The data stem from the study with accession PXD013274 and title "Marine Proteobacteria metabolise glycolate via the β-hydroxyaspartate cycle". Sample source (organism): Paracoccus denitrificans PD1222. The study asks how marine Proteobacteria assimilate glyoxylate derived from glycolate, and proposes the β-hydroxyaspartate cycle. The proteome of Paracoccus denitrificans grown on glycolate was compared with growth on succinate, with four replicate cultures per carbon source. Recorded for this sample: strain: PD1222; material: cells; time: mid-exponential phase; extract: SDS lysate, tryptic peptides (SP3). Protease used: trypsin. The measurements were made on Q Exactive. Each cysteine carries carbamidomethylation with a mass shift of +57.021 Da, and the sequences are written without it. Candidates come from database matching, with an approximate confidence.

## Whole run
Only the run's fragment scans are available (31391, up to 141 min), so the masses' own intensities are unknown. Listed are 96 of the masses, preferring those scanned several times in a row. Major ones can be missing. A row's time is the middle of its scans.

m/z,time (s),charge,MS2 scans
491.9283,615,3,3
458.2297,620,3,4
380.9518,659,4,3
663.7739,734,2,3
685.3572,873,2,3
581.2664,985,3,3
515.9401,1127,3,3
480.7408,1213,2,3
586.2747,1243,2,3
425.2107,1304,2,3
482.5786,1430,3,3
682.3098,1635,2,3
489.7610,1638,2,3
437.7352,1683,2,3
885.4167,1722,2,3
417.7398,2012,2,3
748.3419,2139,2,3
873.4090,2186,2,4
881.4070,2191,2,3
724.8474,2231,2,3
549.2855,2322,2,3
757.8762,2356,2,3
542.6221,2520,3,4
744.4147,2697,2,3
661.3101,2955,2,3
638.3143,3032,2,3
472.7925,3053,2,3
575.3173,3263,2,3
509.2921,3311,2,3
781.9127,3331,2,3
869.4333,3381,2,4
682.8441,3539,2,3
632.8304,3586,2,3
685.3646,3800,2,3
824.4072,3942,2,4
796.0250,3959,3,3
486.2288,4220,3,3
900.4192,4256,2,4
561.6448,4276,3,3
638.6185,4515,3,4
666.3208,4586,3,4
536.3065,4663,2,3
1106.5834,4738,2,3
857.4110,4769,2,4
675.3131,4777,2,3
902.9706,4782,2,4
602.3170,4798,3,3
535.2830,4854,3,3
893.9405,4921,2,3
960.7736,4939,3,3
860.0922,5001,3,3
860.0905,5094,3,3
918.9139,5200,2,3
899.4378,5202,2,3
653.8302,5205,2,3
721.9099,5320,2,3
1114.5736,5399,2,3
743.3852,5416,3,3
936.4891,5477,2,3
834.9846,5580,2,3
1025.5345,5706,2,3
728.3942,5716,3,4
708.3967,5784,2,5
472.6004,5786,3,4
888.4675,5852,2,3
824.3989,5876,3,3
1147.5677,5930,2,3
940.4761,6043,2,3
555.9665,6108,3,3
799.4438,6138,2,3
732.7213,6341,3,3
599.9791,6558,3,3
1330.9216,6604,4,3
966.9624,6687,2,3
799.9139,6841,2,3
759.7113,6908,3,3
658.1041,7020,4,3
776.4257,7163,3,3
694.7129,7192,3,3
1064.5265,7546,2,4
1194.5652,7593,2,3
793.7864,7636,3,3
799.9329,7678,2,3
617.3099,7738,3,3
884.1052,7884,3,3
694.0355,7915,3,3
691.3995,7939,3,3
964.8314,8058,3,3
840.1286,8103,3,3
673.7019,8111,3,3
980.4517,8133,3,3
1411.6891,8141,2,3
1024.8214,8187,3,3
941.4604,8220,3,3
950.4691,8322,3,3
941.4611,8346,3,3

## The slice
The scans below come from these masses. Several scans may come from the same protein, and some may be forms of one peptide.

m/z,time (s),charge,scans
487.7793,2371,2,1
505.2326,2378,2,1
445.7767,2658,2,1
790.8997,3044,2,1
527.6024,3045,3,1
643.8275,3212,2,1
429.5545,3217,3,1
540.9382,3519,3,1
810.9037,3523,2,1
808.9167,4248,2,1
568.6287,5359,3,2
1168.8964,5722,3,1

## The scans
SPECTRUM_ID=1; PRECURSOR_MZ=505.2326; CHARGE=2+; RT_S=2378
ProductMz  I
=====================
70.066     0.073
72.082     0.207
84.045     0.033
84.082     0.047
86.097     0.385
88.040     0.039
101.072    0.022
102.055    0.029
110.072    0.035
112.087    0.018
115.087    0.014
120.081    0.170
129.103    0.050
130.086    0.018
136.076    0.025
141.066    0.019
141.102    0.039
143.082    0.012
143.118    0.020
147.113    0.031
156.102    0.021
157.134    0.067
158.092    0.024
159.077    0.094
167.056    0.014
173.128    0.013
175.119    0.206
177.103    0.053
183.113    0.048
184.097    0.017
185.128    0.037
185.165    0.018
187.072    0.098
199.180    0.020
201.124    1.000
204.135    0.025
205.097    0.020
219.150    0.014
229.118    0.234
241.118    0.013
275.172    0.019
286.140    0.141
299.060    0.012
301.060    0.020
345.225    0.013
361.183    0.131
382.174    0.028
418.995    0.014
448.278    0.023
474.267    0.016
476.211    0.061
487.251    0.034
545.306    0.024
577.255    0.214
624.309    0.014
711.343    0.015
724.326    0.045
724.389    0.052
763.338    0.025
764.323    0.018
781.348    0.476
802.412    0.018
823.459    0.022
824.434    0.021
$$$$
Identified fragments:
| m/z | ion |
|---|---|
| 86.097 | imm L/I |
| 88.040 | a1 |
| 112.087 | imm R-NH3 |
| 120.081 | imm F |
| 158.092 | y1-NH3 |
| 159.077 | DA-CO internal |
| 175.119 | y1 |
| 177.103 | GF-CO internal |
| 187.072 | DA internal |
| 201.124 | a2 |
| 205.097 | GF internal |
| 229.118 | b2 |
| 286.140 | b3 |
| 361.183 | y3 |
| 382.174 | y7-H2O^2+ |
| 476.211 | y4 |
| 577.255 | y5 |
| 724.326 | y6 |
| 763.338 | y7-H2O |
| 764.323 | y7-NH3 |
| 781.348 | y7 |
Likeliest peptide: DLGFTDADR
Match probability: 99%
Could also be: none in contention
Source protein: Multifunctional fusion protein (cysC, A1BAB6)

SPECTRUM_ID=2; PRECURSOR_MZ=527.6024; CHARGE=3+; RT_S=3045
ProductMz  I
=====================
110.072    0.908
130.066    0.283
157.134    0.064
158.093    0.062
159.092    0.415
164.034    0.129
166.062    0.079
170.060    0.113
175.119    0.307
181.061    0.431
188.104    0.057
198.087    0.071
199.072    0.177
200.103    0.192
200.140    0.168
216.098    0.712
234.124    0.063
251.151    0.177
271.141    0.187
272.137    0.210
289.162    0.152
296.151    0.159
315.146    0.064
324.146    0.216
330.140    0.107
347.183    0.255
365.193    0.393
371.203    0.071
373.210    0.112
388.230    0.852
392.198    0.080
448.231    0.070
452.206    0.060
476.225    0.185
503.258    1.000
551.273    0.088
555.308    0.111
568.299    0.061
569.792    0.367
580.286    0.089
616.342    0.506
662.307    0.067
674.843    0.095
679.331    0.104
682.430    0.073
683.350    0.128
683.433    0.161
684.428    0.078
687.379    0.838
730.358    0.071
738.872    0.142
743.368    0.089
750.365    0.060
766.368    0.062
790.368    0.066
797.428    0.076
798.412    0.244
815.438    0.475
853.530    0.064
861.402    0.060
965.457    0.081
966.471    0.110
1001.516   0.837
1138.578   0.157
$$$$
Identified fragments:
| m/z | ion |
|---|---|
| 110.072 | imm H |
| 158.093 | y1-NH3 |
| 159.092 | imm W |
| 175.119 | y1 |
| 188.104 | a2 |
| 198.087 | b2-H2O |
| 199.072 | b2-NH3 |
| 200.103 | QA internal |
| 216.098 | b2 |
| 251.151 | IH internal |
| 272.137 | y2-NH3 |
| 289.162 | y2 |
| 296.151 | HW-CO internal |
| 315.146 | WQ internal |
| 324.146 | HW internal |
| 330.140 | b3 |
| 365.193 | NIH internal |
| 371.203 | y3-NH3 |
| 388.230 | y3 |
| 452.206 | HWQ internal |
| 503.258 | y4 |
| 551.273 | NIHW internal |
| 569.792 | y9^2+ |
| 580.286 | b5 |
| 616.342 | y5 |
| 674.843 | y11-NH3^2+ |
| 683.350 | y11^2+ |
| 687.379 | y6 |
| 738.872 | y12-NH3^2+ |
| 766.368 | b6 |
| 797.428 | y7-H2O |
| 798.412 | y7-NH3 |
| 815.438 | y7 |
| 965.457 | b8 |
| 1001.516 | y8 |
| 1138.578 | y9 |
Likeliest peptide: SQNIHWQALDVNR
Match probability: 99%
Could also be: none in contention
Source protein: Multifunctional fusion protein (cysC, A1BAB6)

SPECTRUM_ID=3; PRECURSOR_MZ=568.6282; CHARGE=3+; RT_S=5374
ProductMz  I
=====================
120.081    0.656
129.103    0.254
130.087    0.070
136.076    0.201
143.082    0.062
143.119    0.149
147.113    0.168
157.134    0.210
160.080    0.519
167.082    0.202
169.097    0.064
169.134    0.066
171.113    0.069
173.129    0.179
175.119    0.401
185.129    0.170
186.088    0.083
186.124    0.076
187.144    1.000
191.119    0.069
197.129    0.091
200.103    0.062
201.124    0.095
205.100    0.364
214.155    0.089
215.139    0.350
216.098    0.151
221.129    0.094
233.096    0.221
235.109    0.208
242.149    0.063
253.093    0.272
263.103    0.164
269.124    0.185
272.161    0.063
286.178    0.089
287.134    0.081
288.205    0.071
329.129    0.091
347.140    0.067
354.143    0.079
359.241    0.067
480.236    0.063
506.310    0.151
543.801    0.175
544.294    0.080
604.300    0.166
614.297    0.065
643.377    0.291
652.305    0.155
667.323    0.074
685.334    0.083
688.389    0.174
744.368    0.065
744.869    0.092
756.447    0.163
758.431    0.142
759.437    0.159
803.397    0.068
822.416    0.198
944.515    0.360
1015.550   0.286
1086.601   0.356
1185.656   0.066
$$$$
Identified fragments:
| m/z | ion |
|---|---|
| 120.081 | imm F |
| 175.119 | y1 |
| 200.103 | AAG internal |
| 205.100 | a2 |
| 233.096 | b2 |
| 242.149 | VAA internal |
| 269.124 | TNA-H2O internal |
| 272.161 | ATV internal |
| 287.134 | TNA internal |
| 288.205 | y2 |
| 329.129 | b3-H2O |
| 347.140 | b3 |
| 359.241 | y3 |
| 506.310 | y4 |
| 543.801 | y10^2+ |
| 643.377 | y5 |
| 756.447 | y6 |
| 944.515 | y8 |
| 1015.550 | y9 |
| 1086.601 | y10 |
| 1185.656 | y11 |
Likeliest peptide: MTNATVAAGMIHFALR
Match probability: 99%
Could also be: none in contention
Source protein: Multifunctional fusion protein (cysC, A1BAB6)

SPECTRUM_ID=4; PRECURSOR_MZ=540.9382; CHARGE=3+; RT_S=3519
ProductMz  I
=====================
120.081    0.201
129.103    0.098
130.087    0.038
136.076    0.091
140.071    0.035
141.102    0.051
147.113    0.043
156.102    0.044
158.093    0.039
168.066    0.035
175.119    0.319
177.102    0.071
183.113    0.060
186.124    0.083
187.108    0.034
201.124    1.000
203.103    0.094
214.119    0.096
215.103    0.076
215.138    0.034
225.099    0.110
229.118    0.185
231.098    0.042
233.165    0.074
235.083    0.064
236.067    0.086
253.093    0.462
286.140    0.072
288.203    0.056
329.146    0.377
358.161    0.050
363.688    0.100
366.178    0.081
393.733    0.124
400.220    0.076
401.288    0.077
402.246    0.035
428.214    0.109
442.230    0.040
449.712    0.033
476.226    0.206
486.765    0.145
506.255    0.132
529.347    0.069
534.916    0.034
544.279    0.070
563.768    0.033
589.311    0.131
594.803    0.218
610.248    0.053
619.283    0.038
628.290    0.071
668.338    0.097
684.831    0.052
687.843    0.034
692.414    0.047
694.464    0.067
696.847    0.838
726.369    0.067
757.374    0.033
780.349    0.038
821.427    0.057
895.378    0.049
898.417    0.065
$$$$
Relative to scan 1, this peptide measures about 611.34 Da heavier. Shared peaks include that scan's b2, b3 and y1.
Identified fragments:
| m/z | ion |
|---|---|
| 120.081 | imm F |
| 158.093 | y1-NH3 |
| 175.119 | y1 |
| 201.124 | a2 |
| 229.118 | b2 |
| 286.140 | b3 |
| 288.203 | y2 |
| 393.733 | y6^2+ |
| 402.246 | y3 |
| 486.765 | y8^2+ |
| 544.279 | y9^2+ |
| 594.803 | y10^2+ |
| 668.338 | y11^2+ |
| 687.843 | y12-H2O^2+ |
| 696.847 | y12^2+ |
Likeliest peptide: DLGFTDADRVENIR
Match probability: 99%
Could also be: none in contention
Source protein: Multifunctional fusion protein (cysC, A1BAB6)
Likely interfering peptide: DHIEDLGDHIWDR, 3+, precursor 540.92. Ions: b2 253.093, b3 366.178, y3 476.226, y4 589.311, b5 610.248, y5 726.369, b7 780.349, b8 895.378, y7 898.417

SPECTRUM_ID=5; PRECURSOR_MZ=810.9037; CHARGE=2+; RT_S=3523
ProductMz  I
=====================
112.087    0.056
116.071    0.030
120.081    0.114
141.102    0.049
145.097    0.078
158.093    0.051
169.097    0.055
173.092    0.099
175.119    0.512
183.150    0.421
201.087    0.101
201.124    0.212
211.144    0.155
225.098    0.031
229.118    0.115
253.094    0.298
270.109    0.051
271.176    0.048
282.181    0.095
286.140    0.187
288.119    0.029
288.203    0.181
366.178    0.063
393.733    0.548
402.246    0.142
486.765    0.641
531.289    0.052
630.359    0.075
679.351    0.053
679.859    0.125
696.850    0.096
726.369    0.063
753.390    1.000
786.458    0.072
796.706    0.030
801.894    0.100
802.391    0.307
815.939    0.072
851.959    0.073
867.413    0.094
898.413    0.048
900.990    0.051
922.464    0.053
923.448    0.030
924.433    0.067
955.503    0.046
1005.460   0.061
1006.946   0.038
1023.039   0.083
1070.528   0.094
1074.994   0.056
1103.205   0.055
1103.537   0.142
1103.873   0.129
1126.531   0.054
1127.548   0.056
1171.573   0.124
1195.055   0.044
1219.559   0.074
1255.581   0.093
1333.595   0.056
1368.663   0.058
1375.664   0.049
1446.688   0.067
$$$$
The same neutral mass as scan 4, at another charge and at about the same time. Shared peaks include that scan's b2, b3, y1, y2, y3, y8^2+ and y12^2+.
Identified fragments:
| m/z | ion |
|---|---|
| 112.087 | imm R-NH3 |
| 120.081 | imm F |
| 158.093 | y1-NH3 |
| 175.119 | y1 |
| 201.124 | a2 |
| 229.118 | b2 |
| 270.109 | TDA-H2O internal |
| 271.176 | y2-NH3 |
| 286.140 | b3 |
| 288.119 | TDA internal |
| 288.203 | y2 |
| 402.246 | y3 |
| 486.765 | y8^2+ |
| 531.289 | y4 |
| 630.359 | y5 |
| 696.850 | y12^2+ |
| 753.390 | y13^2+ |
| 786.458 | y6 |
| 801.894 | parent-H2O^2+ |
| 802.391 | parent-NH3^2+ |
| 955.503 | y8-NH3 |
| 1070.528 | y9-NH3 |
| 1171.573 | y10-NH3 |
| 1219.559 | b11 |
| 1333.595 | b12 |
| 1375.664 | y12-NH3 |
| 1446.688 | b13 |
Likeliest peptide: DLGFTDADRVENIR
Match probability: 99%
Could also be: none in contention
Source protein: Multifunctional fusion protein (cysC, A1BAB6)

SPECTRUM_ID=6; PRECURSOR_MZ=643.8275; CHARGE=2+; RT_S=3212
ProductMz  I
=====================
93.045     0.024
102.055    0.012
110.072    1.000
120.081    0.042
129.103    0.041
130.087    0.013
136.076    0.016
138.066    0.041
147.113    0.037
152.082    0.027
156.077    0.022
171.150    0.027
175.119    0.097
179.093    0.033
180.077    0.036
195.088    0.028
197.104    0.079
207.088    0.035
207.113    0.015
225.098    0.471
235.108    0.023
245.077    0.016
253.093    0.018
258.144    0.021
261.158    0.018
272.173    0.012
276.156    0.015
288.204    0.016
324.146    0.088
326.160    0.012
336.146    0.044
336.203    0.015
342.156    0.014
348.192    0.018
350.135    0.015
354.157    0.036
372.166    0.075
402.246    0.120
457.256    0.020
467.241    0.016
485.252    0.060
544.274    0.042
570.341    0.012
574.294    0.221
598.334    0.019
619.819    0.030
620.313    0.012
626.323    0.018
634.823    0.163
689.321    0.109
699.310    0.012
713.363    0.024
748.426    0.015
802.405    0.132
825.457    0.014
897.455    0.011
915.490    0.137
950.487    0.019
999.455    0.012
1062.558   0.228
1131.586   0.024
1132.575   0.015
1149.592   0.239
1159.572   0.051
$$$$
Identified fragments:
| m/z | ion |
|---|---|
| 110.072 | imm H |
| 120.081 | imm F |
| 175.119 | y1 |
| 197.104 | a2 |
| 207.088 | b2-H2O |
| 207.113 | SF-CO internal |
| 225.098 | b2 |
| 235.108 | SF internal |
| 261.158 | FL internal |
| 288.204 | y2 |
| 348.192 | SFL internal |
| 354.157 | b3-H2O |
| 372.166 | b3 |
| 402.246 | y3 |
| 457.256 | a4 |
| 467.241 | b4-H2O |
| 485.252 | b4 |
| 570.341 | a5 |
| 574.294 | y5 |
| 598.334 | b5 |
| 634.823 | parent-H2O^2+ |
| 689.321 | y6 |
| 713.363 | b6 |
| 802.405 | y7 |
| 915.490 | y8 |
| 999.455 | b9 |
| 1062.558 | y9 |
| 1131.586 | y10-H2O |
| 1149.592 | y10 |
Likeliest peptide: HSFLLDGDNIR
Match probability: 99%
Could also be: none in contention
Source protein: Multifunctional fusion protein (cysC, A1BAB6)

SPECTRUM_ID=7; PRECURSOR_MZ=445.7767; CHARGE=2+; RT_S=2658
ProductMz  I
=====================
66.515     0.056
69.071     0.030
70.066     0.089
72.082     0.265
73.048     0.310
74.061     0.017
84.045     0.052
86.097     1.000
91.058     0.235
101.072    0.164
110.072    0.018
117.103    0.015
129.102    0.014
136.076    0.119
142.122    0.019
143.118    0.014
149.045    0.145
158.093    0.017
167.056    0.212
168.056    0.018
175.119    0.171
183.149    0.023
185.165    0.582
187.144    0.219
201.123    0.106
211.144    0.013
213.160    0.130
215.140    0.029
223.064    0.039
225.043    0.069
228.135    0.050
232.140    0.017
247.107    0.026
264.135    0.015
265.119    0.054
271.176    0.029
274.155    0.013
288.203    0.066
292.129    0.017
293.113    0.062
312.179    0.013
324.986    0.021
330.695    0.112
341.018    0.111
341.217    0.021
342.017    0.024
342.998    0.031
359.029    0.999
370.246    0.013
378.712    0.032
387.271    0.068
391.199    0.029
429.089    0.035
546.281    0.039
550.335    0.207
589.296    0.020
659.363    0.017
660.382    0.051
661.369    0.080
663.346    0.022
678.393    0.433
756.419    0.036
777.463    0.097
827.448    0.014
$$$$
Identified fragments:
| m/z | ion |
|---|---|
| 72.082 | imm V |
| 84.045 | imm Q-NH3 |
| 86.097 | imm L/I |
| 101.072 | imm Q |
| 136.076 | imm Y |
| 158.093 | y1-NH3 |
| 175.119 | y1 |
| 185.165 | a2 |
| 213.160 | b2 |
| 228.135 | VQ internal |
| 264.135 | QY-CO internal |
| 271.176 | y2-NH3 |
| 288.203 | y2 |
| 292.129 | QY internal |
| 341.217 | b3 |
| 370.246 | y3-NH3 |
| 387.271 | y3 |
| 391.199 | VQY internal |
| 550.335 | y4 |
| 661.369 | y5-NH3 |
| 678.393 | y5 |
| 777.463 | y6 |
Likeliest peptide: IVQYVLR
Match probability: 99%
Could also be: none in contention
Source protein: Multifunctional fusion protein (cysC, A1BAB6)

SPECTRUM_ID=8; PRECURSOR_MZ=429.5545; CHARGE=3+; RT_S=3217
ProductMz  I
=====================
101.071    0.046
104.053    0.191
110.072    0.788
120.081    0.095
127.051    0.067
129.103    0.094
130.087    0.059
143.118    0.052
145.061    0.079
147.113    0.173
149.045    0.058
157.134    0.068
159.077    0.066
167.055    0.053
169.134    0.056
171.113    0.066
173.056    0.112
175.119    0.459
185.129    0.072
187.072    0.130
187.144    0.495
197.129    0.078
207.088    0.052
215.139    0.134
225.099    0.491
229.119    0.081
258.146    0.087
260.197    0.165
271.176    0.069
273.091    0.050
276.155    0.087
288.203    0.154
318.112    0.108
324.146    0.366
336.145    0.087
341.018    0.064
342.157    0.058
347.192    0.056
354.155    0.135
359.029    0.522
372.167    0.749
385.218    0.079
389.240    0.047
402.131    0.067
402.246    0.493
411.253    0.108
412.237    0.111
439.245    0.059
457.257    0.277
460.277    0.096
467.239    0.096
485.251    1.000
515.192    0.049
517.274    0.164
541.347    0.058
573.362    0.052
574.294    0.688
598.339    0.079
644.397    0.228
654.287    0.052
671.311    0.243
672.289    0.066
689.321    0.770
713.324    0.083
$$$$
Same neutral mass as scan 6, at another charge and at about the same time. Shared peaks include scan 6's b3, b4, b5, y1, y2, y3, y5 and y6.
Identified fragments:
| m/z | ion |
|---|---|
| 110.072 | imm H |
| 120.081 | imm F |
| 145.061 | DG-CO internal |
| 173.056 | DG internal |
| 175.119 | y1 |
| 207.088 | b2-H2O |
| 225.099 | b2 |
| 229.119 | LD internal |
| 271.176 | y2-NH3 |
| 288.203 | y2 |
| 354.155 | b3-H2O |
| 372.167 | b3 |
| 385.218 | y3-NH3 |
| 402.246 | y3 |
| 457.257 | a4 |
| 467.239 | b4-H2O |
| 485.251 | b4 |
| 517.274 | y4 |
| 574.294 | y5 |
| 598.339 | b5 |
| 671.311 | y6-H2O |
| 672.289 | y6-NH3 |
| 689.321 | y6 |
Likeliest peptide: HSFLLDGDNIR
Match probability: 99%
Could also be: none in contention
Source protein: Multifunctional fusion protein (cysC, A1BAB6)
Likely interfering peptide: TLALLAEK, 2+, precursor 429.77. Ions: y1 147.113, b2 215.139, y2 276.155, y3 347.192, y4 460.277, y5 573.362, y6 644.397

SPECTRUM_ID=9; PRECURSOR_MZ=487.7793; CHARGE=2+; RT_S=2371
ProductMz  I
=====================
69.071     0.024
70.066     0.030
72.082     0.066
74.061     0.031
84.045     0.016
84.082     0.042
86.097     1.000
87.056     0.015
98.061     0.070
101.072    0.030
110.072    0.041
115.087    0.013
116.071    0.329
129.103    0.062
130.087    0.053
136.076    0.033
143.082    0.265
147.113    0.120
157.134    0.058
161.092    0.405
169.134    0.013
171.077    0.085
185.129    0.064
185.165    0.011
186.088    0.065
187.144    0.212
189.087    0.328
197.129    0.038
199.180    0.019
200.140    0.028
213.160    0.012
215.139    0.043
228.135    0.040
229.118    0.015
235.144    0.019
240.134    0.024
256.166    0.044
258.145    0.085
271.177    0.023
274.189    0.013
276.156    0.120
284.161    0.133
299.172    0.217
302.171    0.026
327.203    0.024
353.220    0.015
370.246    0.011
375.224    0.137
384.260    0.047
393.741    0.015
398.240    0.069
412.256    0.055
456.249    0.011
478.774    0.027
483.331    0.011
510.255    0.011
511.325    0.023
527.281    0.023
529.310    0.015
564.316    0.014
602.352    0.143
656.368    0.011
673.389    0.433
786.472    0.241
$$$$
Identified fragments:
| m/z | ion |
|---|---|
| 72.082 | imm V |
| 74.061 | imm T |
| 84.045 | imm E-H2O |
| 84.082 | imm K-NH3 |
| 86.097 | imm L/I |
| 87.056 | imm N |
| 129.103 | y1-H2O |
| 130.087 | y1-NH3 |
| 147.113 | y1 |
| 157.134 | IA-CO internal |
| 161.092 | a2 |
| 171.077 | b2-H2O |
| 185.129 | IA internal |
| 185.165 | IV-CO internal |
| 186.088 | AN internal |
| 187.144 | TI-CO internal |
| 189.087 | b2 |
| 197.129 | TI-H2O internal |
| 200.140 | NI-CO internal |
| 213.160 | IV internal |
| 215.139 | TI internal |
| 228.135 | NI internal |
| 229.118 | VE internal |
| 258.145 | y2-H2O |
| 276.156 | y2 |
| 284.161 | b3-H2O |
| 299.172 | IAN internal |
| 302.171 | b3 |
| 327.203 | NIV internal |
| 375.224 | y3 |
| 393.741 | y7^2+ |
| 398.240 | ANIV internal |
| 412.256 | IANI internal |
| 456.249 | NIVE internal |
| 478.774 | parent-H2O^2+ |
| 602.352 | y5 |
| 656.368 | y6-NH3 |
| 673.389 | y6 |
| 786.472 | y7 |
Likeliest peptide: STIANIVEK
Match probability: 99%
Could also be: none in contention
Source protein: Multifunctional fusion protein (cysC, A1BAB6)

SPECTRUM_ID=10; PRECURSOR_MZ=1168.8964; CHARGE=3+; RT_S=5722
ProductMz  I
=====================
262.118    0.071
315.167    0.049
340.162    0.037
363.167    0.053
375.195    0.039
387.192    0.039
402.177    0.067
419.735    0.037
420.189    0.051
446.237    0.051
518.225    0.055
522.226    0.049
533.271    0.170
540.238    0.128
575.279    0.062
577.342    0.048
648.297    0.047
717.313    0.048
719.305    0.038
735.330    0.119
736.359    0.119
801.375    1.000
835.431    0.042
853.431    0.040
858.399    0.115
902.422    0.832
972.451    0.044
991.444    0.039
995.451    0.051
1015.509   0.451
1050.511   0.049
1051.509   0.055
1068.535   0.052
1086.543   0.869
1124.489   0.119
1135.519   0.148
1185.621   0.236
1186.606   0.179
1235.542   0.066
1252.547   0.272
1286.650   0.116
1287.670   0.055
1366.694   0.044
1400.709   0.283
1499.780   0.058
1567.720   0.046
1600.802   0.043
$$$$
Identified fragments:
| m/z | ion |
|---|---|
| 262.118 | b2 |
| 315.167 | TVN internal |
| 340.162 | PQN internal |
| 363.167 | b3 |
| 375.195 | y3 |
| 402.177 | b4-H2O |
| 420.189 | b4 |
| 446.237 | y4 |
| 518.225 | PYEQ internal |
| 533.271 | b5 |
| 540.238 | PQNAE internal |
| 575.279 | y5 |
| 648.297 | b6 |
| 717.313 | b7-H2O |
| 735.330 | b7 |
| 801.375 | y7 |
| 902.422 | y8 |
| 995.451 | b9 |
| 1015.509 | y9 |
| 1068.535 | y10-H2O |
| 1086.543 | y10 |
| 1124.489 | b10 |
| 1185.621 | y11 |
| 1235.542 | b11-NH3 |
| 1252.547 | b11 |
| 1286.650 | y12 |
| 1400.709 | y13 |
| 1499.780 | y14 |
| 1600.802 | y15 |
Likeliest peptide: NFTGIDSPYEQPQNAELTVNTVALTPEEAAER
Match probability: 99%
Could also be: none in contention
Source protein: Multifunctional fusion protein (cysC, A1BAB6)

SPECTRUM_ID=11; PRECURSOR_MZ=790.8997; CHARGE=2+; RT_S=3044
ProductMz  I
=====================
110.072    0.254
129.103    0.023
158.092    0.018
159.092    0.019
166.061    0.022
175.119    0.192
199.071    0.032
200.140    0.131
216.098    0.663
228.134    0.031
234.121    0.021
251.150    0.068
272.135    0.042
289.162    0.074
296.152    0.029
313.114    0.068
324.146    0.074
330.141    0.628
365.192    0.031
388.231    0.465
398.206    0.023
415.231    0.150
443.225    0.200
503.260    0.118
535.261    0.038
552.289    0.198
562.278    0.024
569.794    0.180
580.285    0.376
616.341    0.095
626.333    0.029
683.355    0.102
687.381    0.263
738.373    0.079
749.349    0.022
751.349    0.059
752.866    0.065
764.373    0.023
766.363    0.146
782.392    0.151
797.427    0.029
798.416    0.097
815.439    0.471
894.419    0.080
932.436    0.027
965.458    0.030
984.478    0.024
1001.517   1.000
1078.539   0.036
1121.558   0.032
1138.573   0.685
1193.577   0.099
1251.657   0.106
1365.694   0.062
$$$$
The same neutral mass as scan 2, in a different charge state and at about the same time. The peaks in common include scan 2's y4, y5, y6, y7, y8, y9, y9^2+ and y11^2+.
Identified fragments:
| m/z | ion |
|---|---|
| 110.072 | imm H |
| 158.092 | y1-NH3 |
| 159.092 | imm W |
| 175.119 | y1 |
| 199.071 | b2-NH3 |
| 200.140 | NI-CO internal |
| 216.098 | b2 |
| 228.134 | NI internal |
| 251.150 | IH internal |
| 272.135 | y2-NH3 |
| 289.162 | y2 |
| 296.152 | HW-CO internal |
| 313.114 | b3-NH3 |
| 324.146 | HW internal |
| 330.141 | b3 |
| 365.192 | NIH internal |
| 388.231 | y3 |
| 415.231 | a4 |
| 443.225 | b4 |
| 503.260 | y4 |
| 552.289 | a5 |
| 562.278 | b5-H2O |
| 569.794 | y9^2+ |
| 580.285 | b5 |
| 616.341 | y5 |
| 626.333 | y10^2+ |
| 683.355 | y11^2+ |
| 687.381 | y6 |
| 738.373 | y12-H2O^2+ |
| 766.363 | b6 |
| 782.392 | parent-NH3^2+ |
| 797.427 | y7-H2O |
| 798.416 | y7-NH3 |
| 815.439 | y7 |
| 894.419 | b7 |
| 965.458 | b8 |
| 1001.517 | y8 |
| 1078.539 | b9 |
| 1121.558 | y9-NH3 |
| 1138.573 | y9 |
| 1193.577 | b10 |
| 1251.657 | y10 |
| 1365.694 | y11 |
Likeliest peptide: SQNIHWQALDVNR
Match probability: 99%
Could also be: none in contention
Source protein: Multifunctional fusion protein (cysC, A1BAB6)

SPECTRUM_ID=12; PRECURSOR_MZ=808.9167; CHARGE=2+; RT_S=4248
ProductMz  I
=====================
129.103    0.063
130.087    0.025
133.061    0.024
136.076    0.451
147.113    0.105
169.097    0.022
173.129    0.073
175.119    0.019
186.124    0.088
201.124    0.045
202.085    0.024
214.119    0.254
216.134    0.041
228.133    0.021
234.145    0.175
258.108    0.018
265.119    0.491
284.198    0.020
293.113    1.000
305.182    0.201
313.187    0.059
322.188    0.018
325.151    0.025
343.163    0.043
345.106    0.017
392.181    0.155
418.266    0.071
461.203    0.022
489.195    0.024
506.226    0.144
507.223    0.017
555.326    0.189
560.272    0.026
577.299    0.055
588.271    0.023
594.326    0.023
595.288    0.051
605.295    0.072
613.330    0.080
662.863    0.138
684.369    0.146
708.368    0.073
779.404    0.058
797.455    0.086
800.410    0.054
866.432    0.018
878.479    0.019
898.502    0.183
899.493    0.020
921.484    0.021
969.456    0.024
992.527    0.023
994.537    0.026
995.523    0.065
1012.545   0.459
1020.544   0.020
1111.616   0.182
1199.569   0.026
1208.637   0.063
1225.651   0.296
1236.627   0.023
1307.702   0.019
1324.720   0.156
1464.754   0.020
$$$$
Identified fragments:
| m/z | ion |
|---|---|
| 129.103 | y1-H2O |
| 130.087 | y1-NH3 |
| 136.076 | imm Y |
| 147.113 | y1 |
| 186.124 | VN-CO internal |
| 214.119 | VN internal |
| 216.134 | y2-H2O |
| 234.145 | y2 |
| 265.119 | a2 |
| 293.113 | b2 |
| 305.182 | y3 |
| 313.187 | VNV internal |
| 322.188 | HLA internal |
| 325.151 | EVN-H2O internal |
| 343.163 | EVN internal |
| 392.181 | b3 |
| 418.266 | y4 |
| 489.195 | b4-NH3 |
| 506.226 | b4 |
| 555.326 | y5 |
| 577.299 | a5 |
| 588.271 | b5-NH3 |
| 605.295 | b5 |
| 613.330 | y11^2+ |
| 662.863 | y12^2+ |
| 684.369 | y6 |
| 797.455 | y7 |
| 800.410 | parent-NH3^2+ |
| 898.502 | y8 |
| 994.537 | y9-H2O |
| 995.523 | y9-NH3 |
| 1012.545 | y9 |
| 1111.616 | y10 |
| 1199.569 | b10 |
| 1208.637 | y11-NH3 |
| 1225.651 | y11 |
| 1307.702 | y12-NH3 |
| 1324.720 | y12 |
Likeliest peptide: YEVNVNTLEHLASK
Match probability: 99%
Could also be: none in contention
Source protein: Multifunctional fusion protein (cysC, A1BAB6)

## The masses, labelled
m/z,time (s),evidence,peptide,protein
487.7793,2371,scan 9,STIANIVEK,cysC
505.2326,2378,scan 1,DLGFTDADR,cysC
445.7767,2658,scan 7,IVQYVLR,cysC
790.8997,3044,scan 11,SQNIHWQALDVNR,cysC
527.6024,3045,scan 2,SQNIHWQALDVNR,cysC
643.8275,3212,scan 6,HSFLLDGDNIR,cysC
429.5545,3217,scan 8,HSFLLDGDNIR,cysC
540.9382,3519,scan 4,DLGFTDADRVENIR,cysC
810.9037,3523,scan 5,DLGFTDADRVENIR,cysC
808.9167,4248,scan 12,YEVNVNTLEHLASK,cysC
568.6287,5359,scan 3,MTNATVAAGMIHFALR,cysC
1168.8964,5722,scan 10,NFTGIDSPYEQPQNAELTVNTVALTPEEAAER,cysC

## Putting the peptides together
- Scans 1, 2, 3, 4, 5, 6, 7, 8, 9, 10, 11 and 12: 9 peptides of Multifunctional fusion protein (cysC, A1BAB6). These scans cover residues 378-391, 429-444, 446-458, 483-491, 499-509, 515-528 and 599-637 of its 640 residues.